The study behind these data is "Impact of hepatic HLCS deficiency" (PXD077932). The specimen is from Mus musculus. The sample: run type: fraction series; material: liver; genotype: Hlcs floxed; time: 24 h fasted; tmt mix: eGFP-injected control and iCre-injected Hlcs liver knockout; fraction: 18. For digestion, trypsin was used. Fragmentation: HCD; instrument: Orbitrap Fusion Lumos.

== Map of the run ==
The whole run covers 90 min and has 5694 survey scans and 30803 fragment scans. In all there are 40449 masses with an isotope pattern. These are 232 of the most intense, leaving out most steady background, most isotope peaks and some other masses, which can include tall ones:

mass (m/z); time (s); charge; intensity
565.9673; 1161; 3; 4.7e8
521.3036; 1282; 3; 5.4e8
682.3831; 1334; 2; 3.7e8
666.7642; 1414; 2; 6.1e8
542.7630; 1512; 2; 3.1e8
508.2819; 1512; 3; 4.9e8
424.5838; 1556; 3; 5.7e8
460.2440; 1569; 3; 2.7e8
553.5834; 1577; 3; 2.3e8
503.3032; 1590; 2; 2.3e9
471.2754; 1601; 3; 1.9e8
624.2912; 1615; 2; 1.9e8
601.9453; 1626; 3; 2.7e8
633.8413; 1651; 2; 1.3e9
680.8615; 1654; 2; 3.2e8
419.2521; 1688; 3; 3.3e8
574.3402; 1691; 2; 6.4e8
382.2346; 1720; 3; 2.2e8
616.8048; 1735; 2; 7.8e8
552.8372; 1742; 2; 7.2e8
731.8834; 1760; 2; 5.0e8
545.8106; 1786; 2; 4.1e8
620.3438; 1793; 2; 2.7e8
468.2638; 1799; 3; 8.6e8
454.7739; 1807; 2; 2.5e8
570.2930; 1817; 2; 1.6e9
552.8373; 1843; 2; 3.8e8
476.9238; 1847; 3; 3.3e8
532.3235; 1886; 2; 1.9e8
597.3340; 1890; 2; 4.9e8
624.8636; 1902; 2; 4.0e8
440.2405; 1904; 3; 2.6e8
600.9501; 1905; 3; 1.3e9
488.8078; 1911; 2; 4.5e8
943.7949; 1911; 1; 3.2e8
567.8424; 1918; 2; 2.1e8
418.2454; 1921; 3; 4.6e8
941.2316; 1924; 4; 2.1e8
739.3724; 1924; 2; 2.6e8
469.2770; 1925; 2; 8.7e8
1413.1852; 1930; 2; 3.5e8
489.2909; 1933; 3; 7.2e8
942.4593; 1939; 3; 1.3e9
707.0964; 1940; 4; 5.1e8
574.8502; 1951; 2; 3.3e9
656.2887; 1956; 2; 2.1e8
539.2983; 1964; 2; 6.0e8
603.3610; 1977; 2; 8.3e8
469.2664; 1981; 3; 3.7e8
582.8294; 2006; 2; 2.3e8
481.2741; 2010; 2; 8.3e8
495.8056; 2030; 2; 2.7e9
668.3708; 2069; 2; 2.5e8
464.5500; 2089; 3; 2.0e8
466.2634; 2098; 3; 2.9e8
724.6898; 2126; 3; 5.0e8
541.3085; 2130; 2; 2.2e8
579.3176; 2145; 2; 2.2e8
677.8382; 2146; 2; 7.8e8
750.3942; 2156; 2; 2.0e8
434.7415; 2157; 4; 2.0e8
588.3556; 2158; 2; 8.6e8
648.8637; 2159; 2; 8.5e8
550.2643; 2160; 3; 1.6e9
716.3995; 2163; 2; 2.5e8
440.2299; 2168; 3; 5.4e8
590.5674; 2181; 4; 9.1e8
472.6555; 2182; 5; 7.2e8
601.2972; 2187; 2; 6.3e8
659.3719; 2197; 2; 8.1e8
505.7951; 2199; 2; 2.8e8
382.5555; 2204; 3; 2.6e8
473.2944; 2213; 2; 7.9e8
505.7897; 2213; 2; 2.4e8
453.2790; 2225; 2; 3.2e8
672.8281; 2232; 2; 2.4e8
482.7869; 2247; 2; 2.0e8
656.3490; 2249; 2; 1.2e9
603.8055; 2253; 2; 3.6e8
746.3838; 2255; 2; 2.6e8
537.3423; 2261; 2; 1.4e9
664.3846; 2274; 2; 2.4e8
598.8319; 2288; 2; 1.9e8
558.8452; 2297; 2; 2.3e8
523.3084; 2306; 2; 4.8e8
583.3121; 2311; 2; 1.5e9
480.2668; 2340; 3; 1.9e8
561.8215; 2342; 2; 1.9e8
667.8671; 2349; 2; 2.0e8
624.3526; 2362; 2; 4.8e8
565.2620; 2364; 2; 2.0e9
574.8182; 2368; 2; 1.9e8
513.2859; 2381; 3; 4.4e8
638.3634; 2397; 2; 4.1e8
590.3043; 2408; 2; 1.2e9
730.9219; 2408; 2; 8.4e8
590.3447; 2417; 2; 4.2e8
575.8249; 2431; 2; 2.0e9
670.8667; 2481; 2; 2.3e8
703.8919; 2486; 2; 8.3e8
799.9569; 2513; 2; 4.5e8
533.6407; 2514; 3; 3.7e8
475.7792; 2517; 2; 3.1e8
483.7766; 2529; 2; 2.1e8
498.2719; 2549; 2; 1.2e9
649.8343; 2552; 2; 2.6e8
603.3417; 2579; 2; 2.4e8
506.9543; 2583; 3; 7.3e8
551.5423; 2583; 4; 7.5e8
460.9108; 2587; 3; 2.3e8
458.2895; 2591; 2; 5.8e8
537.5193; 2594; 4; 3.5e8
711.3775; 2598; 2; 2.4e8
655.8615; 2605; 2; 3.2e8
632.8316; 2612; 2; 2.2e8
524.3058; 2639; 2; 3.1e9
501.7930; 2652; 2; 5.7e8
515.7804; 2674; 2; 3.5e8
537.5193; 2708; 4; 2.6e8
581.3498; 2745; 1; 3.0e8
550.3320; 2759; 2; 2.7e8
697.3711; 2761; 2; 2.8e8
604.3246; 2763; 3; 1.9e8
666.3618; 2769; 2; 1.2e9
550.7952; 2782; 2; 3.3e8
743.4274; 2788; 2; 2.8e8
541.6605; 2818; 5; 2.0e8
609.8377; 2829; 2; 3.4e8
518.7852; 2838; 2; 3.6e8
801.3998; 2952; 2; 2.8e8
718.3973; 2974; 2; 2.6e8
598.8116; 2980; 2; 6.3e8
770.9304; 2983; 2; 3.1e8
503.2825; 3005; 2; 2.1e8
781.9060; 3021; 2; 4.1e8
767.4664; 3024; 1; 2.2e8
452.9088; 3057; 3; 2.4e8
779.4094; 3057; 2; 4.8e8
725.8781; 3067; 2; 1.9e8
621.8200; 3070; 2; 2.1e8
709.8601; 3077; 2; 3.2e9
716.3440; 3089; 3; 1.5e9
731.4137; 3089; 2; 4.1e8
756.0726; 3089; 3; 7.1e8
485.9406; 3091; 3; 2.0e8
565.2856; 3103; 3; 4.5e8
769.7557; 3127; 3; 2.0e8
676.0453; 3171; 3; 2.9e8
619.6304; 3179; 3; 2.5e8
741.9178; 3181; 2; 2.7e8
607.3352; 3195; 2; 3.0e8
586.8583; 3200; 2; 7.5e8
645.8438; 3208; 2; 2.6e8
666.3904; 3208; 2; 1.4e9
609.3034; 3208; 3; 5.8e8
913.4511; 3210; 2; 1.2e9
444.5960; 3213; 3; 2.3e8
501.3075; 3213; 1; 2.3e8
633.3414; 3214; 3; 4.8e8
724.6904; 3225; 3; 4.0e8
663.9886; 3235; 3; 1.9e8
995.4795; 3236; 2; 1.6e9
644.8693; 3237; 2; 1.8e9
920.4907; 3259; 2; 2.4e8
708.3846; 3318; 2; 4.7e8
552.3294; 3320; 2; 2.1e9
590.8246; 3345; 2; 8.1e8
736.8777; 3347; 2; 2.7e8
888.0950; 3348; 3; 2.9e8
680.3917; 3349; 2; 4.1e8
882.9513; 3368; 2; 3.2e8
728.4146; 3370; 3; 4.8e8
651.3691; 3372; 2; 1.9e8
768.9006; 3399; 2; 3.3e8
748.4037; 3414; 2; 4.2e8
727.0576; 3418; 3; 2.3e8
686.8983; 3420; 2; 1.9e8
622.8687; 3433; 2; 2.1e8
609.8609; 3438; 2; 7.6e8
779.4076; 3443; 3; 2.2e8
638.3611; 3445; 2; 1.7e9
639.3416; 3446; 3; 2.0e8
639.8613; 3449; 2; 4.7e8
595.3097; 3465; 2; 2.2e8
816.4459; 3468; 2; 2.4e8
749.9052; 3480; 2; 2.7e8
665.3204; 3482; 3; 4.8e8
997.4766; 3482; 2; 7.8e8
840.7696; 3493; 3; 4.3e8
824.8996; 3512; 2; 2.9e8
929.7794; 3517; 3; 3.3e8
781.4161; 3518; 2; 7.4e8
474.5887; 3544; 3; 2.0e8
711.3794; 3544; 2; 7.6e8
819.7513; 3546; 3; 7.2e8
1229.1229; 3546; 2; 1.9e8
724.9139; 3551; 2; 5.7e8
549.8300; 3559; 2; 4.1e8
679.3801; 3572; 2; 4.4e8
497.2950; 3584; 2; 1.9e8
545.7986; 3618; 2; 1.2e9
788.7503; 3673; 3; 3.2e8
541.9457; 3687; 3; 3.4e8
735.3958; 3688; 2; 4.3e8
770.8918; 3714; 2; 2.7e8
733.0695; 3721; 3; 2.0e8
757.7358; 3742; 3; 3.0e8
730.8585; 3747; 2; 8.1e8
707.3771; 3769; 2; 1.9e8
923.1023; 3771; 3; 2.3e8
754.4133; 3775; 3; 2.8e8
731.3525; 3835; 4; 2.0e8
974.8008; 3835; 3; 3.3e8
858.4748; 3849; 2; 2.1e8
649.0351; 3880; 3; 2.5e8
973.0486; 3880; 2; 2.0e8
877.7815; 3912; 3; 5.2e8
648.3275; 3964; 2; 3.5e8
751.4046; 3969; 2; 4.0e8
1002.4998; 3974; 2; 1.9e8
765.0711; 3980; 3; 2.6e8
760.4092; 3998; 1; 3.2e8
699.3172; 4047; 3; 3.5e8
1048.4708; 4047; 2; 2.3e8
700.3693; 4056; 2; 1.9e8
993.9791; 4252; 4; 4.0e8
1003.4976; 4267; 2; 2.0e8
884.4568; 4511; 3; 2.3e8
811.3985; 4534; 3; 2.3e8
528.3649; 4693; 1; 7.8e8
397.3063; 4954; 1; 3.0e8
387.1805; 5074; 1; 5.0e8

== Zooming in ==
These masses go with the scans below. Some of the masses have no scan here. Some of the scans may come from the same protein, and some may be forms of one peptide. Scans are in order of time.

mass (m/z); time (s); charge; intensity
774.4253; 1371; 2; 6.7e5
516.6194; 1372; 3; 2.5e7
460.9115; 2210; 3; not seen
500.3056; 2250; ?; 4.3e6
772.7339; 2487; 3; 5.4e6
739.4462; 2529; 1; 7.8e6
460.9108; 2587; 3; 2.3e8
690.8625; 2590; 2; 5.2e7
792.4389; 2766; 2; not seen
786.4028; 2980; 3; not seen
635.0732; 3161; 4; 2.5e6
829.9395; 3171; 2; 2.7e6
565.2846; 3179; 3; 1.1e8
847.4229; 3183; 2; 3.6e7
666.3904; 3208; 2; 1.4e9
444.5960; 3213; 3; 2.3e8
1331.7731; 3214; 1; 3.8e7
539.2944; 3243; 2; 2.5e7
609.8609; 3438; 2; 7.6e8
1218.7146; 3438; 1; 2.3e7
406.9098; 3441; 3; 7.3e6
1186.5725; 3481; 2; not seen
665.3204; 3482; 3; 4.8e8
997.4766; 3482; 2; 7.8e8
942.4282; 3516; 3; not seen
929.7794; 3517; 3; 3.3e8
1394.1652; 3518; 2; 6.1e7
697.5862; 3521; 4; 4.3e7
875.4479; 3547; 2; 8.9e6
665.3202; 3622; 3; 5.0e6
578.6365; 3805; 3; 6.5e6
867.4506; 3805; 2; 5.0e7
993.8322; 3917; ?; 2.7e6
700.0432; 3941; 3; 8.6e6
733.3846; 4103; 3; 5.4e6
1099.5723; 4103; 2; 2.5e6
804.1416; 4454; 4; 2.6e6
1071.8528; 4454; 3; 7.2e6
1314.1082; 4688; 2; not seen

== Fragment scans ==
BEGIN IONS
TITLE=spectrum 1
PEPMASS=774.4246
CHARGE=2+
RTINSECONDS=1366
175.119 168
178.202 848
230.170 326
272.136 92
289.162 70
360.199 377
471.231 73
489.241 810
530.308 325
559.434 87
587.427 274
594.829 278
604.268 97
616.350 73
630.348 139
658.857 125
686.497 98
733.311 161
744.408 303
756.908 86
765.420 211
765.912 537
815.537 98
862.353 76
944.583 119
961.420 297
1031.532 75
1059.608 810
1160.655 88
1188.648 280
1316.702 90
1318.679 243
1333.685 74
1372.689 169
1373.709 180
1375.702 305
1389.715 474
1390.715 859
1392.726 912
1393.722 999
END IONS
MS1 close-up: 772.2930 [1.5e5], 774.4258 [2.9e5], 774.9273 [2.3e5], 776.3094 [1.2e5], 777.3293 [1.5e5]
Peak annotations: {"y1": 175.119, "y3": 289.162, "y4": 360.199, "y5": 489.241, "y6": 604.268, "y7": 733.311, "y8": 862.353, "y9": 961.420, "b1": 587.427, "b2": 686.497, "b3": 815.537, "b4": 944.583, "b5": 1059.608, "b5 2+": 530.308, "b6": 1188.648, "b6 2+": 594.829, "b7 2+": 630.348, "b8": 1316.702, "b8 2+": 658.857, "y3-NH3": 272.136, "y5-H2O": 471.231, "a1": 559.434, "a6": 1160.655, "precursor-H2O 2+": 765.420, "precursor-NH3 2+": 765.912, "tag ion": 230.170}
Rank 1: [TMT6plex]-K[TMT6plex]VEEDEAGGR
ID confidence: 99%
Not ruled out: none

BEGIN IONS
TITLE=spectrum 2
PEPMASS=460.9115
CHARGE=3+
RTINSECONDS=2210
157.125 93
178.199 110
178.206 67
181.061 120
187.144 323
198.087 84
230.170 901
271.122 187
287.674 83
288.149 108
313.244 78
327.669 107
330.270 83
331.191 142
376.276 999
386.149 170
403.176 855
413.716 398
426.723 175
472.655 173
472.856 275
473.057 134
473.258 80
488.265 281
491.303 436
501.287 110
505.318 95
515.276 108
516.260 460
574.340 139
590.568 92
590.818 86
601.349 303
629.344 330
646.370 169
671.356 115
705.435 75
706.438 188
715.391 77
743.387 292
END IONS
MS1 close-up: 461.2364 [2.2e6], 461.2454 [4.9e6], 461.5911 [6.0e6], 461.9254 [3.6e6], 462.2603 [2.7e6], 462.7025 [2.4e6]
Peak annotations: {"y1": 376.276, "y2": 491.303, "b2": 288.149, "b3": 403.176, "b4": 516.260, "b5": 629.344, "b6": 743.387, "y3-CH4SO": 574.340, "b2-NH3": 271.122, "b3-NH3": 386.149, "a4": 488.265, "a5": 601.349, "a6": 715.391, "tag ion": 230.170}
Rank 1: MRDILNM[Oxidation]DK[TMT6plex]
ID confidence: 99%
Not ruled out: none

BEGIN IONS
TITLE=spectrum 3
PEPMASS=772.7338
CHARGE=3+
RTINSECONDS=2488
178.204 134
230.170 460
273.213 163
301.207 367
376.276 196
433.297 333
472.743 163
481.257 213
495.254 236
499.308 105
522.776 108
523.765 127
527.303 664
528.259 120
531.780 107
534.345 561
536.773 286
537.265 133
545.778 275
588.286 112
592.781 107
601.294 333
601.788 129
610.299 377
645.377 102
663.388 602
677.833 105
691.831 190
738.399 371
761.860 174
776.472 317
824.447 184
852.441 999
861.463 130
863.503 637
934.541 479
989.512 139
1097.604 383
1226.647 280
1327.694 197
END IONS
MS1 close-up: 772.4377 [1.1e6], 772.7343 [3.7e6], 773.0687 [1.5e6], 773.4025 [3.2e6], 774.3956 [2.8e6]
Peak annotations: {"y1": 376.276, "y2": 433.297, "y3": 534.345, "y4": 663.388, "y5": 776.472, "y6": 863.503, "y7": 934.541, "y8": 1097.604, "y9": 1226.647, "y10": 1327.694, "b1": 301.207, "b3": 527.303, "b5": 738.399, "b6": 852.441, "b7 2+": 495.254, "b8 2+": 545.778, "b9 2+": 610.299, "b10 2+": 691.831, "y4-H2O": 645.377, "b8-H2O 2+": 536.773, "b8-NH3 2+": 537.265, "b9-H2O 2+": 601.294, "b9-NH3 2+": 601.788, "b12-H2O 2+": 761.860, "a1": 273.213, "a3": 499.308, "a6": 824.447, "tag ion": 230.170}
Rank 1: [TMT6plex]-APEPNNHTEYASIETGK[TMT6plex]
ID confidence: 99%
Not ruled out: none

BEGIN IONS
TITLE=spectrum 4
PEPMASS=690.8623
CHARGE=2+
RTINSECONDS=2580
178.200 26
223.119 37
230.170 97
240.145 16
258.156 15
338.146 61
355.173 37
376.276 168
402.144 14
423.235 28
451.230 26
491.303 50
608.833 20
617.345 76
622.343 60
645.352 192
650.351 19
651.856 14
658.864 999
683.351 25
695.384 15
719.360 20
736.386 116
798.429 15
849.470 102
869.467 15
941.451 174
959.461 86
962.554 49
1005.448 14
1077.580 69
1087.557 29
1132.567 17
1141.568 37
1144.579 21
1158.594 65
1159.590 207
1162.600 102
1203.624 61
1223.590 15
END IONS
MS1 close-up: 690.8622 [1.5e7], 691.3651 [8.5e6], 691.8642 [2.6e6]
Peak annotations: {"y1": 376.276, "y2": 491.303, "y3": 622.343, "y4": 736.386, "y5": 849.470, "y6": 962.554, "y7": 1077.580, "y8 2+": 617.345, "b8": 1005.448, "y4-NH3": 719.360, "y8-NH3 2+": 608.833, "b2-CH4SO": 240.145, "b3-CH4SO": 355.173, "b3-NH3": 402.144, "b6-CH4SO": 695.384, "b8-CH4SO": 941.451, "precursor-CH4SO 2+": 658.864, "tag ion": 230.170}
Rank 1: M[Oxidation]RDILNMDK[TMT6plex]
ID confidence: 99%
Not ruled out: none

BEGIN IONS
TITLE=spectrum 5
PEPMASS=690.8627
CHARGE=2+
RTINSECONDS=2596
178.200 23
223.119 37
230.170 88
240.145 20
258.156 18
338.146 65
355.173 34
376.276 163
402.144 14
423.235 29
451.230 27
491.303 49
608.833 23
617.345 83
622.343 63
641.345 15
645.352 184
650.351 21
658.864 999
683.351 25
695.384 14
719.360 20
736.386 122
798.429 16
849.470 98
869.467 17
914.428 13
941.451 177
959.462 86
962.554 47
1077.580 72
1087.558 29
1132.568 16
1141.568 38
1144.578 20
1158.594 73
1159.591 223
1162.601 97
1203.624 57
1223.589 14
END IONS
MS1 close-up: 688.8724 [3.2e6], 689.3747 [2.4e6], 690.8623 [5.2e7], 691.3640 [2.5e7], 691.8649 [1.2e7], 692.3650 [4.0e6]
Same precursor as scan 4 and at about the same time. Shared peaks include scan 4's y1, y2, y3, y4, y5, y6, y7 and y8 2+.
Peak annotations: {"y1": 376.276, "y2": 491.303, "y3": 622.343, "y4": 736.386, "y5": 849.470, "y6": 962.554, "y7": 1077.580, "y8 2+": 617.345, "y4-NH3": 719.360, "y8-NH3 2+": 608.833, "b2-CH4SO": 240.145, "b3-CH4SO": 355.173, "b3-NH3": 402.144, "b6-CH4SO": 695.384, "b8-CH4SO": 941.451, "precursor-CH4SO 2+": 658.864, "tag ion": 230.170}
Rank 1: M[Oxidation]RDILNMDK[TMT6plex]
ID confidence: 99%
Not ruled out: none

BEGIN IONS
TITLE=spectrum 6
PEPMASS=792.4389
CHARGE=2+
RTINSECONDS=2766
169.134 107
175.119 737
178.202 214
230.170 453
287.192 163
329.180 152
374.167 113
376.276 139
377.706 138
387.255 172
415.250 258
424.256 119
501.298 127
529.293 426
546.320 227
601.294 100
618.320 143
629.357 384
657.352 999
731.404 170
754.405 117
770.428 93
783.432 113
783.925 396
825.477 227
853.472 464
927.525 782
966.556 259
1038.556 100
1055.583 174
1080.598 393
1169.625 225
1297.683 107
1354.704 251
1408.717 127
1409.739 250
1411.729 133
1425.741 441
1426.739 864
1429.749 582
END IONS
Peak annotations: {"y1": 175.119, "y5": 618.320, "y6": 731.404, "y8": 927.525, "y9": 1055.583, "y10": 1169.625, "y11": 1297.683, "b1": 287.192, "b2": 415.250, "b3": 529.293, "b4": 657.352, "b5": 754.405, "b6": 853.472, "b7": 966.556, "b8": 1080.598, "y3-NH3": 374.167, "y5-NH3": 601.294, "y9-NH3": 1038.556, "a2": 387.255, "a3": 501.298, "a4": 629.357, "a6": 825.477, "precursor-H2O 2+": 783.432, "precursor-NH3 2+": 783.925, "int. NIT": 329.180, "int. PVLN": 424.256, "tag ion": 230.170}
Rank 1: [TMT6plex]-GQNQPVLNITN[Deamidated]R
ID confidence: 98%
Not ruled out: none

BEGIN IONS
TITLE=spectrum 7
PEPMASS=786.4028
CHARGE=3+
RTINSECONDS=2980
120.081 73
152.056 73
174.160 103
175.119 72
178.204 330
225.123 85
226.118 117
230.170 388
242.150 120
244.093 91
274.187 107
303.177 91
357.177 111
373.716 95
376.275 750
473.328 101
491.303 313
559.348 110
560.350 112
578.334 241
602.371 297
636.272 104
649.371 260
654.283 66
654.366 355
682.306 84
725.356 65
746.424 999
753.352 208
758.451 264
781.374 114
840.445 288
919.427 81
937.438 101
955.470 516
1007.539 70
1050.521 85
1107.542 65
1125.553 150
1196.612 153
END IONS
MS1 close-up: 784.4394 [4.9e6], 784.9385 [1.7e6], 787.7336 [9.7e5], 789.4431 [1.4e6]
Peak annotations: {"y1": 376.275, "y2": 491.303, "y3": 578.334, "y4": 649.371, "y5": 746.424, "y5 2+": 373.716, "y7": 1007.539, "b6": 654.283, "b7": 753.352, "b11": 1125.553, "b6-H2O": 636.272, "b9-H2O": 937.438, "b10-H2O": 1050.521, "b11-H2O": 1107.542, "a7": 725.356, "int. PQ": 226.118, "immonium F": 120.081, "tag ion": 230.170}
Rank 1: ESVNSHVTTLGPQNFPASDK[TMT6plex]
ID confidence: 90%
Not ruled out: none

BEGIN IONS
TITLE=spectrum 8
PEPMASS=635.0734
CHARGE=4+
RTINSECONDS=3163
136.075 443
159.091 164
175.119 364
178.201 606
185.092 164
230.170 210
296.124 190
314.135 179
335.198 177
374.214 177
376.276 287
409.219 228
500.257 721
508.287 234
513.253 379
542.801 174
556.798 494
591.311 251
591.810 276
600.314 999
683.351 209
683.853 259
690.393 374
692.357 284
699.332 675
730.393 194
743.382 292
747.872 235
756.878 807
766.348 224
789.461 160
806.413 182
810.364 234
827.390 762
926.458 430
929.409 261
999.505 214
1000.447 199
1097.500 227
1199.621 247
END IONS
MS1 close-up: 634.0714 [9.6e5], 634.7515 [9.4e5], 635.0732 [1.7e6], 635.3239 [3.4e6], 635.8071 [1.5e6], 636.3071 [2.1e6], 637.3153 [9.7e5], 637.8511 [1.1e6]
Peak annotations: {"y1": 175.119, "y4": 513.253, "y5": 699.332, "y6": 827.390, "y7": 926.458, "b4 2+": 335.198, "b7": 999.505, "b7 2+": 500.257, "b8 2+": 556.798, "b9": 1199.621, "b9 2+": 600.314, "b11 2+": 692.357, "b12 2+": 756.878, "b13 2+": 806.413, "y6-NH3": 810.364, "b9-H2O 2+": 591.311, "b11-H2O 2+": 683.351, "b12-H2O 2+": 747.872, "int. SP": 185.092, "int. PSE-H2O": 296.124, "int. PSE": 314.135, "immonium W": 159.091, "tag ion": 230.170, "b9-H2O 2+ 13C": 591.810, "b11-H2O 2+ 13C": 683.853}
Rank 1: [TMT6plex]-RPADESNLSPSEVVQWSNHR
ID confidence: 99%
Not ruled out: none

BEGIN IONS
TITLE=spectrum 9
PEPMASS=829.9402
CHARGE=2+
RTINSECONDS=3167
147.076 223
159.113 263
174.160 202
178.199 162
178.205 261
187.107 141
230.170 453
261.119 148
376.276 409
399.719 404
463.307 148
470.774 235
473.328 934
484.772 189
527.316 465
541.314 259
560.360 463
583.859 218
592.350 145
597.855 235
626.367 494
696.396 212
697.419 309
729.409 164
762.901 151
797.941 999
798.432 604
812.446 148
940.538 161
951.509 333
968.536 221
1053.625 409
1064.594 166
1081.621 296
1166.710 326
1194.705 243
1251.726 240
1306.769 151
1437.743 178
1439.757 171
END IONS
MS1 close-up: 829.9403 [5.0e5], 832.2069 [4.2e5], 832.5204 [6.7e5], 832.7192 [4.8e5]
Peak annotations: {"y1": 147.076, "y3": 261.119, "b5": 798.432, "b7": 968.536, "b7 2+": 484.772, "b8": 1081.621, "b8 2+": 541.314, "b9": 1194.705, "b9 2+": 597.855, "b10": 1251.726, "b10 2+": 626.367, "b7-NH3": 951.509, "b8-NH3": 1064.594, "a7": 940.538, "a8": 1053.625, "a9": 1166.710, "precursor-CH4SO 2+": 797.941, "tag ion": 230.170}
Rank 1: [TMT6plex]-AERPDGLILGM[Oxidation]GGQ
ID confidence: 99%
Not ruled out: none

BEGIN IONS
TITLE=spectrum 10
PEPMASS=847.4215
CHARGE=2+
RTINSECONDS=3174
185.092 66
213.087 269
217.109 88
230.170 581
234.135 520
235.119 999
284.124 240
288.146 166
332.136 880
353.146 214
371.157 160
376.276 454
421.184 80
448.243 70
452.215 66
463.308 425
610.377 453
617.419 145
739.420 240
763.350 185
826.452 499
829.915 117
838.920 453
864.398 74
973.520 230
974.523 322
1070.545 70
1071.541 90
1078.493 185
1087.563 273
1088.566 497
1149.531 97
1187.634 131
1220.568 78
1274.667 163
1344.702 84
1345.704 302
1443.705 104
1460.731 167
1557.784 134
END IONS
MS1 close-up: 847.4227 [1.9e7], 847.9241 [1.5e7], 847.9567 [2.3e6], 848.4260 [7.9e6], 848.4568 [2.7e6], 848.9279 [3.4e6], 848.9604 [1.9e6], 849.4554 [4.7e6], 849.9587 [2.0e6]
Peak annotations: {"y1": 376.276, "y2": 463.308, "y3": 610.377, "y4": 739.420, "y5": 826.452, "y6": 973.520, "y7": 1087.563, "y10": 1344.702, "b2": 235.119, "b4": 421.184, "y7-NH3": 1070.545, "b2-H2O": 217.109, "b3-H2O": 332.136, "int. PD-CO": 185.092, "int. PD": 213.087, "int. PDA": 284.124, "int. PDAS": 371.157, "tag ion": 230.170, "y7-NH3 13C": 1071.541}
Rank 1: HPDASVNFSEFSK[TMT6plex]
ID confidence: 99%
Not ruled out: none

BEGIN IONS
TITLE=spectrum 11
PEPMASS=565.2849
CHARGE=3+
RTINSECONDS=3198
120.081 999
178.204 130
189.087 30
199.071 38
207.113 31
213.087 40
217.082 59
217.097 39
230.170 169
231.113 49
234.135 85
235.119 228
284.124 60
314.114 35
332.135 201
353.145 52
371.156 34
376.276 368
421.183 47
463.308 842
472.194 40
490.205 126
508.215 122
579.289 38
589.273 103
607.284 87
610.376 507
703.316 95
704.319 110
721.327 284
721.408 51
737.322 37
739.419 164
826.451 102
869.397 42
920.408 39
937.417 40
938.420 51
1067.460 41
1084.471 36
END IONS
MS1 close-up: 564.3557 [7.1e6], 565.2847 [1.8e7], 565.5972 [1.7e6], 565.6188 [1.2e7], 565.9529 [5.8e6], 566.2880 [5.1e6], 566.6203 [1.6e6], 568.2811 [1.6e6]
The same neutral mass as scan 10, in a different charge state and at about the same time. Shared peaks include that scan's b2, b4, y1, y2, y3, y4 and y5.
Peak annotations: {"y1": 376.276, "y2": 463.308, "y3": 610.376, "y4": 739.419, "y5": 826.451, "b2": 235.119, "b4": 421.183, "b5": 508.215, "b6": 607.284, "b7": 721.327, "b10": 1084.471, "y4-H2O": 721.408, "b3-H2O": 332.135, "b5-H2O": 490.205, "b6-H2O": 589.273, "b7-H2O": 703.316, "b9-H2O": 937.417, "a6": 579.289, "int. SE-CO": 189.087, "int. SE-H2O": 199.071, "int. PD": 213.087, "int. SE": 217.082, "int. PDA": 284.124, "int. PDAS": 371.156, "immonium F": 120.081, "tag ion": 230.170}
Rank 1: HPDASVNFSEFSK[TMT6plex]
ID confidence: 99%
Not ruled out: none

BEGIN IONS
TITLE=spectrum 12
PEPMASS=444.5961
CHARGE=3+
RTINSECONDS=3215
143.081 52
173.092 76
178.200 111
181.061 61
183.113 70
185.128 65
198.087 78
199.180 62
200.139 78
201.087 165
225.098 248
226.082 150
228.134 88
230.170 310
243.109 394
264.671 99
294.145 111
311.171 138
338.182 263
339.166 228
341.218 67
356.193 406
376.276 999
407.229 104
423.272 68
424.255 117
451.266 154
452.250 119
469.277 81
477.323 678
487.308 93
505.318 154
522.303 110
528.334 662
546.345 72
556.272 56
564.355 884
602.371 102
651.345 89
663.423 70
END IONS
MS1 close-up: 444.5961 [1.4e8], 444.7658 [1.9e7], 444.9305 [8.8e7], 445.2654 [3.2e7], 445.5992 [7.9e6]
Peak annotations: {"y1": 376.276, "y2": 477.323, "y3": 564.355, "y4": 663.423, "b2": 243.109, "b3": 356.193, "b4": 469.277, "y3-H2O": 546.345, "b2-H2O": 225.098, "b2-NH3": 226.082, "b3-H2O": 338.182, "b3-NH3": 339.166, "b4-H2O": 451.266, "b4-NH3": 452.250, "b5-H2O": 522.303, "b6-H2O": 651.345, "int. AE-CO": 173.092, "int. IA": 185.128, "int. NL-CO": 200.139, "int. AE": 201.087, "int. NL": 228.134, "int. NLI": 341.218, "tag ion": 230.170}
Rank 1: QNLIAEVSTK[TMT6plex]
ID confidence: 99%
Not ruled out: none

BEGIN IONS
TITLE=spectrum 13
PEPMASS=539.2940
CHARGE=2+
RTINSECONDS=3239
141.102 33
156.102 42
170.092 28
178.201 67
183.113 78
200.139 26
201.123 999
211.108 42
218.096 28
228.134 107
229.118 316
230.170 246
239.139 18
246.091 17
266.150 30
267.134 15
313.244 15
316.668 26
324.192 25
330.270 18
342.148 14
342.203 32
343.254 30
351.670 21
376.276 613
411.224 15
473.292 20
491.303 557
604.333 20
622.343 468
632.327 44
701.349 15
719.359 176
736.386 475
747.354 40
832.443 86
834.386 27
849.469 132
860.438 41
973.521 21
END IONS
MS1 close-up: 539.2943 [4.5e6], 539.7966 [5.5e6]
Relative to scan 4, this peptide measures about 303.14 Da lighter. Recurring here: that scan's y1, y2, y3, y4 and y5.
Peak annotations: {"y1": 376.276, "y2": 491.303, "y3": 622.343, "y4": 736.386, "y5": 849.469, "b2": 229.118, "b3": 342.203, "y2-H2O": 473.292, "y3-H2O": 604.333, "y4-NH3": 719.359, "y5-NH3": 832.443, "b2-H2O": 211.108, "b3-H2O": 324.192, "a2": 201.123, "int. LN-CO": 200.139, "int. NM-CO": 218.096, "int. LN": 228.134, "int. NM": 246.091, "tag ion": 230.170}
Rank 1: DILNMDK[TMT6plex]
ID confidence: 99%
Not ruled out: none

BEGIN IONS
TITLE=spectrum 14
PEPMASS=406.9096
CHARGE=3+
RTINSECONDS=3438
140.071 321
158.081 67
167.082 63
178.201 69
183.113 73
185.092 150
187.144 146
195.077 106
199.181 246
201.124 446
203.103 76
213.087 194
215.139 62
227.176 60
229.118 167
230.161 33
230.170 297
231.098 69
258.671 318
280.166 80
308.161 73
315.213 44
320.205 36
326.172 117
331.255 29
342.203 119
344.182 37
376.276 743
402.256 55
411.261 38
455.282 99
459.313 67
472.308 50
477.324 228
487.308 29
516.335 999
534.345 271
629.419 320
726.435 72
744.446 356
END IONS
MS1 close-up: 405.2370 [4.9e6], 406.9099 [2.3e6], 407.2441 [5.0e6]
Peak annotations: {"y1": 376.276, "y2": 477.324, "y3": 534.345, "b2": 231.098, "b3": 344.182, "y2-H2O": 459.313, "y2-H2O 2+": 230.161, "y3-H2O": 516.335, "y3-H2O 2+": 258.671, "y4-H2O": 629.419, "y4-H2O 2+": 315.213, "y5-H2O": 744.446, "b2-H2O": 213.087, "b3-H2O": 326.172, "a2": 203.103, "int. TL-CO": 187.144, "int. LI-CO": 199.181, "int. ID-CO": 201.124, "int. TL": 215.139, "int. LI": 227.176, "int. ID": 229.118, "int. LID": 342.203, "tag ion": 230.170}
Rank 1: ETLIDLGTK[TMT6plex]
ID confidence: 99%
Not ruled out: none

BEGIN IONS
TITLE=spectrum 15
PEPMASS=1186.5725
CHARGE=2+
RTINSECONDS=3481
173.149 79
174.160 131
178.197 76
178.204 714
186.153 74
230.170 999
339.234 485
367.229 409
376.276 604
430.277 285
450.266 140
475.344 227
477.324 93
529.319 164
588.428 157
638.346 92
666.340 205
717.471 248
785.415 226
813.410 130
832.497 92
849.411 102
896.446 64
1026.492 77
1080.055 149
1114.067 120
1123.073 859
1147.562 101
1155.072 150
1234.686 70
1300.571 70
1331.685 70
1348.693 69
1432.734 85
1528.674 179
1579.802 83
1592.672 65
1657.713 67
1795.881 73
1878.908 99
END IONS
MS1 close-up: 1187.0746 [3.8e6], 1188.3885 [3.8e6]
Peak annotations: {"y1": 376.276, "y2": 475.344, "y3": 588.428, "y4": 717.471, "y5": 832.497, "y9": 1348.693, "b1": 367.229, "y9-NH3 2+": 666.340, "b2-CH4SO": 450.266, "b5-CH4SO": 813.410, "a1": 339.234, "tag ion": 230.170}
Rank 1: [TMT6plex]-HM[Oxidation]SEFM[Oxidation]EC[Carbamidomethyl]NLDELVK[TMT6plex]
ID confidence: 99%
Not ruled out: none

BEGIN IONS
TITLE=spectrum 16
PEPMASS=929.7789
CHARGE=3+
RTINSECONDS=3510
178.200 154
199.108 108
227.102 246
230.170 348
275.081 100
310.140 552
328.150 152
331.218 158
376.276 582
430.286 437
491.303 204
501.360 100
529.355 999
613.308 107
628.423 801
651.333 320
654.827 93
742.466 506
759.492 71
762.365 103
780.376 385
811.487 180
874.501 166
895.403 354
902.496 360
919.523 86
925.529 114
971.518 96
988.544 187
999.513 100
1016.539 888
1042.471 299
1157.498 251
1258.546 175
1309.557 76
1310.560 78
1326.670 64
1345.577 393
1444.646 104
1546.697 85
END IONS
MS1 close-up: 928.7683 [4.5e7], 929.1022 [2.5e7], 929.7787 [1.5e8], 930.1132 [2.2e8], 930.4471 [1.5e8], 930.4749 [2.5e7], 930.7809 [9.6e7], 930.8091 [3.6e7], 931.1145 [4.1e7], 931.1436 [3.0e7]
Peak annotations: {"y1": 376.276, "y2": 491.303, "y3": 651.333, "y4": 780.376, "y5": 895.403, "y6": 1042.471, "y7": 1157.498, "y8": 1258.546, "y9": 1345.577, "y10": 1444.646, "b1": 331.218, "b2": 430.286, "b3": 529.355, "b4": 628.423, "b5": 742.466, "b6": 902.496, "b7": 1016.539, "y4-H2O": 762.365, "b7-NH3": 999.513, "a3": 501.360, "a6": 874.501, "a7": 988.544, "int. PE-CO": 199.108, "int. PE": 227.102, "int. NC[Carbamidomethyl]": 275.081, "int. PET-H2O": 310.140, "int. PET": 328.150, "tag ion": 230.170}
Rank 1: [TMT6plex]-TVVVNC[Carbamidomethyl]NPETVSTDFDEC[Carbamidomethyl]DK[TMT6plex]
ID confidence: 99%
Not ruled out: none

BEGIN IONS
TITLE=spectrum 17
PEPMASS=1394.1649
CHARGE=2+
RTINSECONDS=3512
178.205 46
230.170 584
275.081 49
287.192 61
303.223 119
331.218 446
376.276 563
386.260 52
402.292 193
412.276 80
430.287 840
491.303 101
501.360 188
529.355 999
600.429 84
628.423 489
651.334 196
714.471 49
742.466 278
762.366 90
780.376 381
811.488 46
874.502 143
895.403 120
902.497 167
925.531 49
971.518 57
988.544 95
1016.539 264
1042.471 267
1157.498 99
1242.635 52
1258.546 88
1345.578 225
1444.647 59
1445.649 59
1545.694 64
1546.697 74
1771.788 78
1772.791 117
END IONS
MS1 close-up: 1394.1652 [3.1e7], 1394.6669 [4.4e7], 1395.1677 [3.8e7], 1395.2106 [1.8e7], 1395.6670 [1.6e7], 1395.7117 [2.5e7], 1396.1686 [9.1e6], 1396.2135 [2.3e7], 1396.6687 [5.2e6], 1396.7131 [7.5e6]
Same neutral mass as scan 16, in a different charge state and at about the same time. The peaks in common include that scan's y3, y4, y5, y6, y7, y8, y9 and y10.
Peak annotations: {"y1": 376.276, "y2": 491.303, "y3": 651.334, "y4": 780.376, "y5": 895.403, "y6": 1042.471, "y7": 1157.498, "y8": 1258.546, "y9": 1345.578, "y10": 1444.647, "y11": 1545.694, "y13": 1771.788, "b1": 331.218, "b2": 430.287, "b3": 529.355, "b4": 628.423, "b5": 742.466, "b6": 902.497, "b7": 1016.539, "b9": 1242.635, "y4-H2O": 762.366, "b2-H2O": 412.276, "a1": 303.223, "a2": 402.292, "a3": 501.360, "a4": 600.429, "a5": 714.471, "a6": 874.502, "a7": 988.544, "int. NC[Carbamidomethyl]": 275.081, "tag ion": 230.170, "y10 13C": 1445.649, "y11 13C": 1546.697, "y13 13C": 1772.791}
Rank 1: [TMT6plex]-TVVVNC[Carbamidomethyl]NPETVSTDFDEC[Carbamidomethyl]DK[TMT6plex]
ID confidence: 99%
Not ruled out: none

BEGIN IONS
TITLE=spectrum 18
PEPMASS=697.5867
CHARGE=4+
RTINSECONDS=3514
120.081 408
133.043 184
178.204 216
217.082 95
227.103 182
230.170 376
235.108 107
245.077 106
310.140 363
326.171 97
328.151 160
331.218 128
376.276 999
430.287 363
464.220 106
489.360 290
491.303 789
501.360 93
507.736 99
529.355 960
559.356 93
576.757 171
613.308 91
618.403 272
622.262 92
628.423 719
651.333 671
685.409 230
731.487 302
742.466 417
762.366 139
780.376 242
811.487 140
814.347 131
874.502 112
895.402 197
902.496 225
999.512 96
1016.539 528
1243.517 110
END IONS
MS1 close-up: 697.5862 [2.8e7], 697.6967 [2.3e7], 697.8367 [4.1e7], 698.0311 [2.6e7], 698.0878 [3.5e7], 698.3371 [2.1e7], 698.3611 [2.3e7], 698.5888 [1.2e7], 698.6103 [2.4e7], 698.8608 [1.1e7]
Same neutral mass as scan 17, in a different charge state and at about the same time. Recurring here: that scan's b5, b6, b7, y1, y2, y3, y4 and y5.
Peak annotations: {"y1": 376.276, "y2": 491.303, "y3": 651.333, "y3 2+": 326.171, "y4": 780.376, "y5": 895.402, "b1": 331.218, "b2": 430.287, "b3": 529.355, "b4": 628.423, "b5": 742.466, "b6": 902.496, "b7": 1016.539, "y4-H2O": 762.366, "b7-NH3": 999.512, "a3": 501.360, "a6": 874.502, "int. TD": 217.082, "int. PE": 227.103, "int. DE": 245.077, "int. PET-H2O": 310.140, "int. PET": 328.151, "immonium F": 120.081, "immonium C(cam)": 133.043, "tag ion": 230.170}
Rank 1: [TMT6plex]-TVVVNC[Carbamidomethyl]NPETVSTDFDEC[Carbamidomethyl]DK[TMT6plex]
ID confidence: 99%
Not ruled out: none

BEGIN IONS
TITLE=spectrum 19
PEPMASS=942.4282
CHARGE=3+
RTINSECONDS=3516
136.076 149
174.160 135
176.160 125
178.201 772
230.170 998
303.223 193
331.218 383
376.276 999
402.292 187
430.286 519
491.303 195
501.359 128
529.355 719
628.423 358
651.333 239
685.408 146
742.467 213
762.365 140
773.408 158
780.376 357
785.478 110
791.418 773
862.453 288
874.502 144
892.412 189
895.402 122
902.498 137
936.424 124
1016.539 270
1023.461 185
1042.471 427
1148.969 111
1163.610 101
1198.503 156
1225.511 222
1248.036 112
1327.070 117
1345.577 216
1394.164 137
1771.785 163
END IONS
Relative to scan 18, the neutral mass is about 37.95 Da heavier. The peaks in common include scan 18's b5, b6, b7, y1, y2, y3, y4 and y5.
Peak annotations: {"y1": 376.276, "y2": 491.303, "y3": 651.333, "y4": 780.376, "y5": 895.402, "y6": 1042.471, "y9": 1345.577, "y17 2+": 1148.969, "y18 2+": 1198.503, "y19 2+": 1248.036, "b1": 331.218, "b2": 430.286, "b3": 529.355, "b4": 628.423, "b5": 742.467, "b6": 902.498, "b7": 1016.539, "y4-H2O": 762.365, "a1": 303.223, "a2": 402.292, "a3": 501.359, "a6": 874.502, "precursor-H2O 3+": 936.424, "tag ion": 230.170}
Rank 1: [TMT6plex]-TVVVNC[Carbamidomethyl]NPETVSTDFDEC[Carbamidomethyl]DK[TMT6plex] and a calcium ion in place of two protons (+37.947 Da), position not fixed by the fragments
ID confidence: 90%
Not ruled out: none

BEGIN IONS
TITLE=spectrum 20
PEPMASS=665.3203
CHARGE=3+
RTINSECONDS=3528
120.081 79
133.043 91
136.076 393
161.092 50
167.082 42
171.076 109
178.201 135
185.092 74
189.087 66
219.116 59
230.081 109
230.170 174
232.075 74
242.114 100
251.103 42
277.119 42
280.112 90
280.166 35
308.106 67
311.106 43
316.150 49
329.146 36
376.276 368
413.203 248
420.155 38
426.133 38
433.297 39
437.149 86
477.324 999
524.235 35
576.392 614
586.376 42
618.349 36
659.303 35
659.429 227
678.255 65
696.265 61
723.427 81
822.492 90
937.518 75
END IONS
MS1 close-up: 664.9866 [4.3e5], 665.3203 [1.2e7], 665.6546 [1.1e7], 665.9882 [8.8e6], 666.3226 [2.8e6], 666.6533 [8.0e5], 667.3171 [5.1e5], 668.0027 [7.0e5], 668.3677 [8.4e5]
Peak annotations: {"y1": 376.276, "y2": 477.324, "y3": 576.392, "y4": 723.427, "b2": 189.087, "b4": 420.155, "b6": 696.265, "y4-CH4SO": 659.429, "y5-CH4SO": 822.492, "y6-CH4SO": 937.518, "b2-H2O": 171.076, "b3-H2O": 242.114, "b6-H2O": 678.255, "a2": 161.092, "int. PS-H2O": 167.082, "int. PS": 185.092, "int. AC[Carbamidomethyl]": 232.075, "int. FE": 277.119, "int. C[Carbamidomethyl]F-CO": 280.112, "int. C[Carbamidomethyl]F": 308.106, "int. YM[Oxidation]": 311.106, "int. SLD": 316.150, "int. PSLD": 413.203, "int. DYM[Oxidation]": 426.133, "int. C[Carbamidomethyl]FE": 437.149, "immonium F": 120.081, "immonium C(cam)": 133.043, "immonium Y": 136.076, "tag ion": 230.170}
Rank 1: TSAC[Carbamidomethyl]FEPSLDYM[Oxidation]VTK[TMT6plex]
ID confidence: 99%
Not ruled out: none

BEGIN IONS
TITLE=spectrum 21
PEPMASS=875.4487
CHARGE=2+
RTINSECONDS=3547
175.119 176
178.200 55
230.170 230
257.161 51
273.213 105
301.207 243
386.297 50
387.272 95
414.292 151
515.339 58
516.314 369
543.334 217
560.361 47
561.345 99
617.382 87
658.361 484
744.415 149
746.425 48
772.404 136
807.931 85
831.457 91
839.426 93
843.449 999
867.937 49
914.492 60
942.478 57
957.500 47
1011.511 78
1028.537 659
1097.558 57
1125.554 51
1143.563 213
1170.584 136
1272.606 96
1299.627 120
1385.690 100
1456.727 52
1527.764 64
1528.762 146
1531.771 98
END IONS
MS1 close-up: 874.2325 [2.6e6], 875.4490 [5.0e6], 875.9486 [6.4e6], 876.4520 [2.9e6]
Peak annotations: {"y1": 175.119, "y3": 387.272, "y4": 516.314, "y7": 831.457, "b1": 301.207, "b2": 414.292, "b3": 543.334, "b4": 658.361, "b5": 772.404, "y2-NH3": 257.161, "y8-CH4SO": 914.492, "y9-CH4SO": 1028.537, "y10-CH4SO": 1143.563, "y11-CH4SO": 1272.606, "y12-CH4SO": 1385.690, "b7-CH4SO": 942.478, "b9-CH4SO": 1170.584, "b10-CH4SO": 1299.627, "a1": 273.213, "a2": 386.297, "a3": 515.339, "a5": 744.415, "precursor-CH4SO 2+": 843.449, "tag ion": 230.170}
Rank 1: [TMT6plex]-ALEN[Deamidated]NM[Oxidation]SLDEIVR
ID confidence: 98%
Not ruled out: none

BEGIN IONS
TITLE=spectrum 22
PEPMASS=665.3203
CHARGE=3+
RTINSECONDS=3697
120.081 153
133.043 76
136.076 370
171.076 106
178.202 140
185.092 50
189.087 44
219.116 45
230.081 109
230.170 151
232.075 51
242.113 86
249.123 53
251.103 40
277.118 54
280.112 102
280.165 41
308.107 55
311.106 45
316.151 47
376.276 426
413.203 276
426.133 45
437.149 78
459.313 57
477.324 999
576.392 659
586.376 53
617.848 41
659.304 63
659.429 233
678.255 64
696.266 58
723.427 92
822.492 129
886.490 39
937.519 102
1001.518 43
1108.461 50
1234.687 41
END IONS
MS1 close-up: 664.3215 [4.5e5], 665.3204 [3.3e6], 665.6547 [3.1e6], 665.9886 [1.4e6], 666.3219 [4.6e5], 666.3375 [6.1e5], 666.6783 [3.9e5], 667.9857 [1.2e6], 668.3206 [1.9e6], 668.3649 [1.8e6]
The same precursor as scan 20, but 3 min later. Shared peaks include that scan's b2, b6, y1, y2, y3 and y4.
Peak annotations: {"y1": 376.276, "y2": 477.324, "y3": 576.392, "y4": 723.427, "y5": 886.490, "y6": 1001.518, "b2": 189.087, "b6": 696.266, "b10": 1108.461, "y2-H2O": 459.313, "y4-CH4SO": 659.429, "y5-CH4SO": 822.492, "y6-CH4SO": 937.519, "y9-CH4SO": 1234.687, "b2-H2O": 171.076, "b3-H2O": 242.113, "b6-H2O": 678.255, "int. PS": 185.092, "int. AC[Carbamidomethyl]": 232.075, "int. FE-CO": 249.123, "int. FE": 277.118, "int. C[Carbamidomethyl]F-CO": 280.112, "int. C[Carbamidomethyl]F": 308.107, "int. YM[Oxidation]": 311.106, "int. SLD": 316.151, "int. PSLD": 413.203, "int. DYM[Oxidation]": 426.133, "int. C[Carbamidomethyl]FE": 437.149, "immonium F": 120.081, "immonium C(cam)": 133.043, "immonium Y": 136.076, "tag ion": 230.170}
Rank 1: TSAC[Carbamidomethyl]FEPSLDYM[Oxidation]VTK[TMT6plex]
ID confidence: 99%
Not ruled out: none

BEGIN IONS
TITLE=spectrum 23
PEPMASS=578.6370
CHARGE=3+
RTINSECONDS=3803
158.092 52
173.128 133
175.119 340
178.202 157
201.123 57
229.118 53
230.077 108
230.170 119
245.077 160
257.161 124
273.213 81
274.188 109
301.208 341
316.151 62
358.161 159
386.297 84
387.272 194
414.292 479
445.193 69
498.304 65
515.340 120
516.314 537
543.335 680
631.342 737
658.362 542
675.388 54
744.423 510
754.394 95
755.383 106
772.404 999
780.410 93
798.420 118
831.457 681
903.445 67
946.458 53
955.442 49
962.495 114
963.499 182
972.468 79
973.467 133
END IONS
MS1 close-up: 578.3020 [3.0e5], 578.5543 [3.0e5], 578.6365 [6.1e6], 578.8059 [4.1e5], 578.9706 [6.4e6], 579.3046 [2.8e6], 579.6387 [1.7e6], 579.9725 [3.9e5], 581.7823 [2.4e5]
Relative to scan 21, the neutral mass is about 15.99 Da lighter. Shared peaks include scan 21's b2, b3, b4, b5, y1, y3, y4 and y7.
Peak annotations: {"y1": 175.119, "y2": 274.188, "y3": 387.272, "y4": 516.314, "y5": 631.342, "y6": 744.423, "y7": 831.457, "y8": 962.495, "b1": 301.208, "b2": 414.292, "b3": 543.335, "b4": 658.362, "b5": 772.404, "b6": 903.445, "y1-NH3": 158.092, "y2-NH3": 257.161, "y4-H2O": 498.304, "b5-H2O": 754.394, "b5-NH3": 755.383, "b7-H2O": 972.468, "a1": 273.213, "a2": 386.297, "a3": 515.340, "int. SL-CO": 173.128, "int. SL": 201.123, "int. LD": 229.118, "int. N[Deamidated]N": 230.077, "int. EN[Deamidated]": 245.077, "int. SLD": 316.151, "int. LEN[Deamidated]": 358.161, "int. SLDE": 445.193, "tag ion": 230.170}
Rank 1: [TMT6plex]-ALEN[Deamidated]NMSLDEIVR
ID confidence: 98%
Not ruled out: none

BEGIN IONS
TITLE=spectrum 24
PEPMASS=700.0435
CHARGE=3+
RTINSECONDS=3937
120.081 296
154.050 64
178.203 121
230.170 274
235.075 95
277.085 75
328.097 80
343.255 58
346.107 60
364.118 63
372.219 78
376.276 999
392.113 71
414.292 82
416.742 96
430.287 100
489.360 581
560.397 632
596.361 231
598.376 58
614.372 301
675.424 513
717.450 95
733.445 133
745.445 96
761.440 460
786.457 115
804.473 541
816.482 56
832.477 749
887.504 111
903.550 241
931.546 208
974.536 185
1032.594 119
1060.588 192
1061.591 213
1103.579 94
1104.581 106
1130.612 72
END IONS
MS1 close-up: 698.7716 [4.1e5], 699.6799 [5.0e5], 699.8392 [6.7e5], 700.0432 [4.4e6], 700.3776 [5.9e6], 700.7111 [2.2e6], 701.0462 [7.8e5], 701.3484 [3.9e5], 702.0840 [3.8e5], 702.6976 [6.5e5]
Peak annotations: {"y1": 376.276, "y2": 489.360, "y3": 560.397, "y4": 675.424, "y5": 804.473, "b1": 343.255, "b2": 414.292, "b4": 614.372, "b5": 761.440, "b6": 832.477, "b7": 931.546, "b8": 1060.588, "y5-H2O": 786.457, "y6-CH4SO": 887.504, "y7-CH4SO": 974.536, "y8-CH4SO": 1103.579, "b4-H2O": 596.361, "a5": 733.445, "a7": 903.550, "a8": 1032.594, "int. SM[Oxidation]": 235.075, "int. M[Oxidation]E": 277.085, "int. ESM[Oxidation]-H2O": 346.107, "int. ESM[Oxidation]": 364.118, "int. M[Oxidation]ED": 392.113, "immonium F": 120.081, "tag ion": 230.170, "b8 13C": 1061.591, "y8-CH4SO 13C": 1104.581}
Rank 1: [TMT6plex]-IAP[Oxidation]SFAVESM[Oxidation]EDALK[TMT6plex]
ID confidence: 70%
Not ruled out: none

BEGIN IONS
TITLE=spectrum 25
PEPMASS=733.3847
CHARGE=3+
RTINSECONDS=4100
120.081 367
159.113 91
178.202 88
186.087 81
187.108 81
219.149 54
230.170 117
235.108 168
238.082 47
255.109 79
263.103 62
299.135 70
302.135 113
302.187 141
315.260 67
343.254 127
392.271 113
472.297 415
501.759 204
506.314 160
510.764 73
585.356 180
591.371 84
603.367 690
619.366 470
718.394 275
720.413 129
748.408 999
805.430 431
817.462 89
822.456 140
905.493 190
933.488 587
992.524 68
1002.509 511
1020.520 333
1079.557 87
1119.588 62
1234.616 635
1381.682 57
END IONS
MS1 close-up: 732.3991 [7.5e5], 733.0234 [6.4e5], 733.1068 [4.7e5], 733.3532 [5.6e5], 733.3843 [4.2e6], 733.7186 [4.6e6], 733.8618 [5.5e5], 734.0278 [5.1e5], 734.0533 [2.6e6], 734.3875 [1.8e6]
Peak annotations: {"y3": 603.367, "y3 2+": 302.187, "y4": 718.394, "y5": 817.462, "y7": 1079.557, "b1": 343.254, "b2": 472.297, "b3": 619.366, "b4": 748.408, "b5": 805.430, "b6": 933.488, "b7": 1020.520, "b8": 1119.588, "b9": 1234.616, "b10": 1381.682, "y3-H2O": 585.356, "b7-H2O": 1002.509, "a1": 315.260, "a3": 591.371, "a4": 720.413, "a6": 905.493, "a7": 992.524, "int. SV-CO": 159.113, "int. GQ": 186.087, "int. SV": 187.108, "int. DF-CO": 235.108, "int. DF": 263.103, "int. SVD": 302.135, "immonium F": 120.081, "tag ion": 230.170}
Rank 1: [TMT6plex]-IEFEGQSVDFVDP[Oxidation]NK[TMT6plex]
ID confidence: 50%
Not ruled out: none

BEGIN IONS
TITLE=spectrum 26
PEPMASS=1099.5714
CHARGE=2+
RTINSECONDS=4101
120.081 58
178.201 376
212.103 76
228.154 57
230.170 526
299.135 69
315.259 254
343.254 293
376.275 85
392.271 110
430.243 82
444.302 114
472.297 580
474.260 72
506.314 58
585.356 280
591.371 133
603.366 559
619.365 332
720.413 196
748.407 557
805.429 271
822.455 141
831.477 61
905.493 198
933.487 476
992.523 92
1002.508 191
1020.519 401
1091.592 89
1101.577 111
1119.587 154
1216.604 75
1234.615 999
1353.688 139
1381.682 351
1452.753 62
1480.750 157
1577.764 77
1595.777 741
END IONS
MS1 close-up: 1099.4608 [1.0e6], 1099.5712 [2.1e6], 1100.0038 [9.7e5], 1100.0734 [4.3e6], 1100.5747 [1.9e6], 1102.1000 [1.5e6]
Peak annotations: {"y1": 376.275, "y3": 603.366, "b1": 343.254, "b2": 472.297, "b3": 619.365, "b4": 748.407, "b5": 805.429, "b6": 933.487, "b7": 1020.519, "b8": 1119.587, "b9": 1234.615, "b10": 1381.682, "b11": 1480.750, "b12": 1595.777, "y3-H2O": 585.356, "b7-H2O": 1002.508, "b8-H2O": 1101.577, "b9-H2O": 1216.604, "b12-H2O": 1577.764, "a1": 315.259, "a2": 444.302, "a3": 591.371, "a4": 720.413, "a6": 905.493, "a7": 992.523, "a8": 1091.592, "a10": 1353.688, "a11": 1452.753, "immonium F": 120.081, "tag ion": 230.170}
Rank 1: [TMT6plex]-IEFEGQSVDFVDP[Oxidation]NK[TMT6plex]
ID confidence: 60%
Not ruled out: none

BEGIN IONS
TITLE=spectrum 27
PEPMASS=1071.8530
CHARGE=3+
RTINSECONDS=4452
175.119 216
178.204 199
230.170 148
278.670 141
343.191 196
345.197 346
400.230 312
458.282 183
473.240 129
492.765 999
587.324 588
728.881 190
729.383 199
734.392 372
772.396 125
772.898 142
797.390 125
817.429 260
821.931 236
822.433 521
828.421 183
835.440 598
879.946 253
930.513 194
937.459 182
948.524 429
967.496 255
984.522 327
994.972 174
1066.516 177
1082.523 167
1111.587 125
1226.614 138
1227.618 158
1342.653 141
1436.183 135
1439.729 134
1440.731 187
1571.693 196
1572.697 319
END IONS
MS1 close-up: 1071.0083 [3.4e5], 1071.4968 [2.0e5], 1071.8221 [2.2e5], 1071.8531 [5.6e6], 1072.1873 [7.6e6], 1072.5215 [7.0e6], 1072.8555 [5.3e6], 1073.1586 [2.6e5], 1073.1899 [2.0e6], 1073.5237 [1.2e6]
Peak annotations: {"y1": 175.119, "y3": 400.230, "y4 2+": 278.670, "y5 2+": 343.191, "y8": 984.522, "y8 2+": 492.765, "y12 2+": 728.881, "y13 2+": 772.396, "y14 2+": 821.931, "b1": 345.197, "b2": 458.282, "b3": 587.324, "b4": 734.392, "b5": 835.440, "b6": 948.524, "b7": 1111.587, "b8": 1226.614, "b11": 1571.693, "y6-NH3": 797.390, "y8-NH3": 967.496, "y9-NH3": 1082.523, "y12-NH3": 1439.729, "b5-H2O": 817.429, "b6-H2O": 930.513, "int. PFLD": 473.240, "tag ion": 230.170, "y12 2+ 13C": 729.383, "y13 2+ 13C": 772.898, "b8 13C": 1227.618, "y12-NH3 13C": 1440.731, "b11 13C": 1572.697}
Rank 1: [TMT6plex]-DLEFTIYDDDDVSPFLDGLEERPQR
ID confidence: 99%
Not ruled out: none

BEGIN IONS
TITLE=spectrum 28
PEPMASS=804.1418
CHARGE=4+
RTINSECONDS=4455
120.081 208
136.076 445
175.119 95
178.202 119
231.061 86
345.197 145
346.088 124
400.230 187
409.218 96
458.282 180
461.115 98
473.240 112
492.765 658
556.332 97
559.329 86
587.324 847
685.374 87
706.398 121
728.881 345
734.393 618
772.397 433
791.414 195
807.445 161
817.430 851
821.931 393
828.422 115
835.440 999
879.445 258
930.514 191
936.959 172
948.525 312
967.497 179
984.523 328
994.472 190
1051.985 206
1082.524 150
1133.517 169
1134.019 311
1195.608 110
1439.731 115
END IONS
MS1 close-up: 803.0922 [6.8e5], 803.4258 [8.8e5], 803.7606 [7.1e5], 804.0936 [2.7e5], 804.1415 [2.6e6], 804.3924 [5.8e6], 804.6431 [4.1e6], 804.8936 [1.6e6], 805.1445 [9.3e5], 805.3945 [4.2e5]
The same neutral mass as scan 27, at another charge and at about the same time. Recurring here: that scan's b6, y1, y3, y8, y8 2+, y12 2+, y13 2+ and y14 2+.
Peak annotations: {"y1": 175.119, "y3": 400.230, "y4": 556.332, "y5": 685.374, "y8": 984.523, "y8 2+": 492.765, "y12 2+": 728.881, "y13 2+": 772.397, "y14 2+": 821.931, "y15 2+": 879.445, "y16 2+": 936.959, "y17 2+": 994.472, "y18 2+": 1051.985, "y19 2+": 1133.517, "b1": 345.197, "b2": 458.282, "b3": 587.324, "b4": 734.393, "b5": 835.440, "b6": 948.525, "y8-NH3": 967.497, "y9-NH3": 1082.524, "y10-NH3": 1195.608, "y12-NH3": 1439.731, "b5-H2O": 817.430, "b6-H2O": 930.514, "a3": 559.329, "a4": 706.398, "a5": 807.445, "int. DD": 231.061, "int. DDD": 346.088, "int. DDDD": 461.115, "int. PFLD": 473.240, "immonium F": 120.081, "immonium Y": 136.076, "y19 2+ 13C": 1134.019}
Rank 1: [TMT6plex]-DLEFTIYDDDDVSPFLDGLEERPQR
ID confidence: 99%
Not ruled out: none

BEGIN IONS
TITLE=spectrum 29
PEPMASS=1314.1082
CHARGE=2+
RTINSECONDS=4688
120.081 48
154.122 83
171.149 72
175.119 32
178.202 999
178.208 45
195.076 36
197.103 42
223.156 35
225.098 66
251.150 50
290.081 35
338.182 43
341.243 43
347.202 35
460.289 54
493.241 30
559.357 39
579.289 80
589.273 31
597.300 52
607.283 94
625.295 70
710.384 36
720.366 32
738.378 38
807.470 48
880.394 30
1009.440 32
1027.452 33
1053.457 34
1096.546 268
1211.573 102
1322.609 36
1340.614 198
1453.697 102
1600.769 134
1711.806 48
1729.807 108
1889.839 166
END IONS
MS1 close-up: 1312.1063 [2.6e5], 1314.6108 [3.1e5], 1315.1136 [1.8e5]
Peak annotations: {"y1": 175.119, "y3": 347.202, "y4": 460.289, "y5": 559.357, "y7": 807.470, "y9": 1096.546, "y10": 1211.573, "y11": 1340.614, "y12": 1453.697, "y13": 1600.769, "y14": 1729.807, "y15": 1889.839, "b6": 625.295, "b7": 738.378, "b9": 1027.452, "y11-H2O": 1322.609, "y14-H2O": 1711.806, "b6-H2O": 607.283, "b7-H2O": 720.366, "b8-H2O": 880.394, "b9-H2O": 1009.440, "a6": 597.300, "a7": 710.384, "int. SH-CO": 197.103, "int. HL-CO": 223.156, "int. SH": 225.098, "int. HL": 251.150, "int. C[Carbamidomethyl]E": 290.081, "int. LSH": 338.182, "immonium F": 120.081}
Rank 1: ETGLSHLC[Carbamidomethyl]EFIEDC[Carbamidomethyl]EFTVLATR
ID confidence: 99%
Not ruled out: none

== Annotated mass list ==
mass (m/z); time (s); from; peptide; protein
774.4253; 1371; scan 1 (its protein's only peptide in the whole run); [TMT6plex]-K[TMT6plex]VEEDEAGGR; Ufd1 (rests on one peptide)
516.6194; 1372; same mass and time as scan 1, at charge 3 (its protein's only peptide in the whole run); [TMT6plex]-K[TMT6plex]VEEDEAGGR; Ufd1 (rests on one peptide)
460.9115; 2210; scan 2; MRDILNM[Oxidation]DK[TMT6plex]; Cps1
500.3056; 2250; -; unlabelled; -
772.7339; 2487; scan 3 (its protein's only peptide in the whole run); [TMT6plex]-APEPNNHTEYASIETGK[TMT6plex]; Sirpa (rests on one peptide)
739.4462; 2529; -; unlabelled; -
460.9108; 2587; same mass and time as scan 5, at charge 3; M[Oxidation]RDILNMDK[TMT6plex]; Cps1
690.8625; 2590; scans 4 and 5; M[Oxidation]RDILNMDK[TMT6plex]; Cps1
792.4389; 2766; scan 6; [TMT6plex]-GQNQPVLNITN[Deamidated]R; Cps1
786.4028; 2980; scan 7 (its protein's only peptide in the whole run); ESVNSHVTTLGPQNFPASDK[TMT6plex]; Dnajc10 (rests on one peptide)
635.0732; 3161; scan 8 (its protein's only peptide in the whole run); [TMT6plex]-RPADESNLSPSEVVQWSNHR; Ppfibp2 (rests on one peptide)
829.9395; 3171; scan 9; [TMT6plex]-AERPDGLILGM[Oxidation]GGQ; Cps1
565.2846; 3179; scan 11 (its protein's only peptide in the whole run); HPDASVNFSEFSK[TMT6plex]; Hmgb1 (rests on one peptide)
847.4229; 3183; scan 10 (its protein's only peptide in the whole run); HPDASVNFSEFSK[TMT6plex]; Hmgb1 (rests on one peptide)
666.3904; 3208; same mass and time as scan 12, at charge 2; QNLIAEVSTK[TMT6plex]; Cps1
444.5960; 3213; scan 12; QNLIAEVSTK[TMT6plex]; Cps1
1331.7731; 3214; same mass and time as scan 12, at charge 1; QNLIAEVSTK[TMT6plex]; Cps1
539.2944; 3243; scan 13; DILNMDK[TMT6plex]; Cps1
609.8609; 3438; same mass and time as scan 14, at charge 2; ETLIDLGTK[TMT6plex]; Cps1
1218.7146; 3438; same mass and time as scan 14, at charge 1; ETLIDLGTK[TMT6plex]; Cps1
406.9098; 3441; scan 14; ETLIDLGTK[TMT6plex]; Cps1
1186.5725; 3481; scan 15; [TMT6plex]-HM[Oxidation]SEFM[Oxidation]EC[Carbamidomethyl]NLDELVK[TMT6plex]; Psma1
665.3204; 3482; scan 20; TSAC[Carbamidomethyl]FEPSLDYM[Oxidation]VTK[TMT6plex]; Cps1
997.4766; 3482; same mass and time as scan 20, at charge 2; TSAC[Carbamidomethyl]FEPSLDYM[Oxidation]VTK[TMT6plex]; Cps1
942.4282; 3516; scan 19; [TMT6plex]-TVVVNC[Carbamidomethyl]NPETVSTDFDEC[Carbamidomethyl]DK[TMT6plex] with a calcium ion in place of two protons (+37.947 Da) (unlocalised); Cps1
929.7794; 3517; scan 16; [TMT6plex]-TVVVNC[Carbamidomethyl]NPETVSTDFDEC[Carbamidomethyl]DK[TMT6plex]; Cps1
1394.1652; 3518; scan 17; [TMT6plex]-TVVVNC[Carbamidomethyl]NPETVSTDFDEC[Carbamidomethyl]DK[TMT6plex]; Cps1
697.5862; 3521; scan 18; [TMT6plex]-TVVVNC[Carbamidomethyl]NPETVSTDFDEC[Carbamidomethyl]DK[TMT6plex]; Cps1
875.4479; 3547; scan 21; [TMT6plex]-ALEN[Deamidated]NM[Oxidation]SLDEIVR; Cps1
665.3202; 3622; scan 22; TSAC[Carbamidomethyl]FEPSLDYM[Oxidation]VTK[TMT6plex]; Cps1
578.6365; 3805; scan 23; [TMT6plex]-ALEN[Deamidated]NMSLDEIVR; Cps1
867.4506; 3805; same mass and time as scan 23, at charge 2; [TMT6plex]-ALEN[Deamidated]NMSLDEIVR; Cps1
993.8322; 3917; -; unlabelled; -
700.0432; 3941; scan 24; [TMT6plex]-IAP[Oxidation]SFAVESM[Oxidation]EDALK[TMT6plex] (uncertain); Cps1, if the peptide is right
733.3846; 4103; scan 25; [TMT6plex]-IEFEGQSVDFVDP[Oxidation]NK[TMT6plex] (only a guess); Cps1, if the peptide is right
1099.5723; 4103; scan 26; [TMT6plex]-IEFEGQSVDFVDP[Oxidation]NK[TMT6plex] (uncertain); Cps1, if the peptide is right
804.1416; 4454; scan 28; [TMT6plex]-DLEFTIYDDDDVSPFLDGLEERPQR; Psma1
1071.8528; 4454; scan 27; [TMT6plex]-DLEFTIYDDDDVSPFLDGLEERPQR; Psma1
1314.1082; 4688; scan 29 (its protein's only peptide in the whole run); ETGLSHLC[Carbamidomethyl]EFIEDC[Carbamidomethyl]EFTVLATR; Copg1 (rests on one peptide)

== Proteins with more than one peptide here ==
- Scans 2, 4, 5, 6, 9, 12, 13, 14, 16, 17, 18, 19, 20, 21, 22 and 23: 9 peptides of Carbamoyl-phosphate synthase [ammonia], mitochondrial (Cps1, Q8C196). These scans cover residues 198-207, 317-328, 498-511, 604-612, 758-772, 857-869, 881-889 and 1010-1029 of its 1500 residues. Scans 24, 25 and 26 may belong here too.
- Scans 15, 27 and 28: 2 peptides of Proteasome subunit alpha type-1 (Psma1, Q9R1P4). These scans cover residues 175-189 and 218-242 of its 263 residues.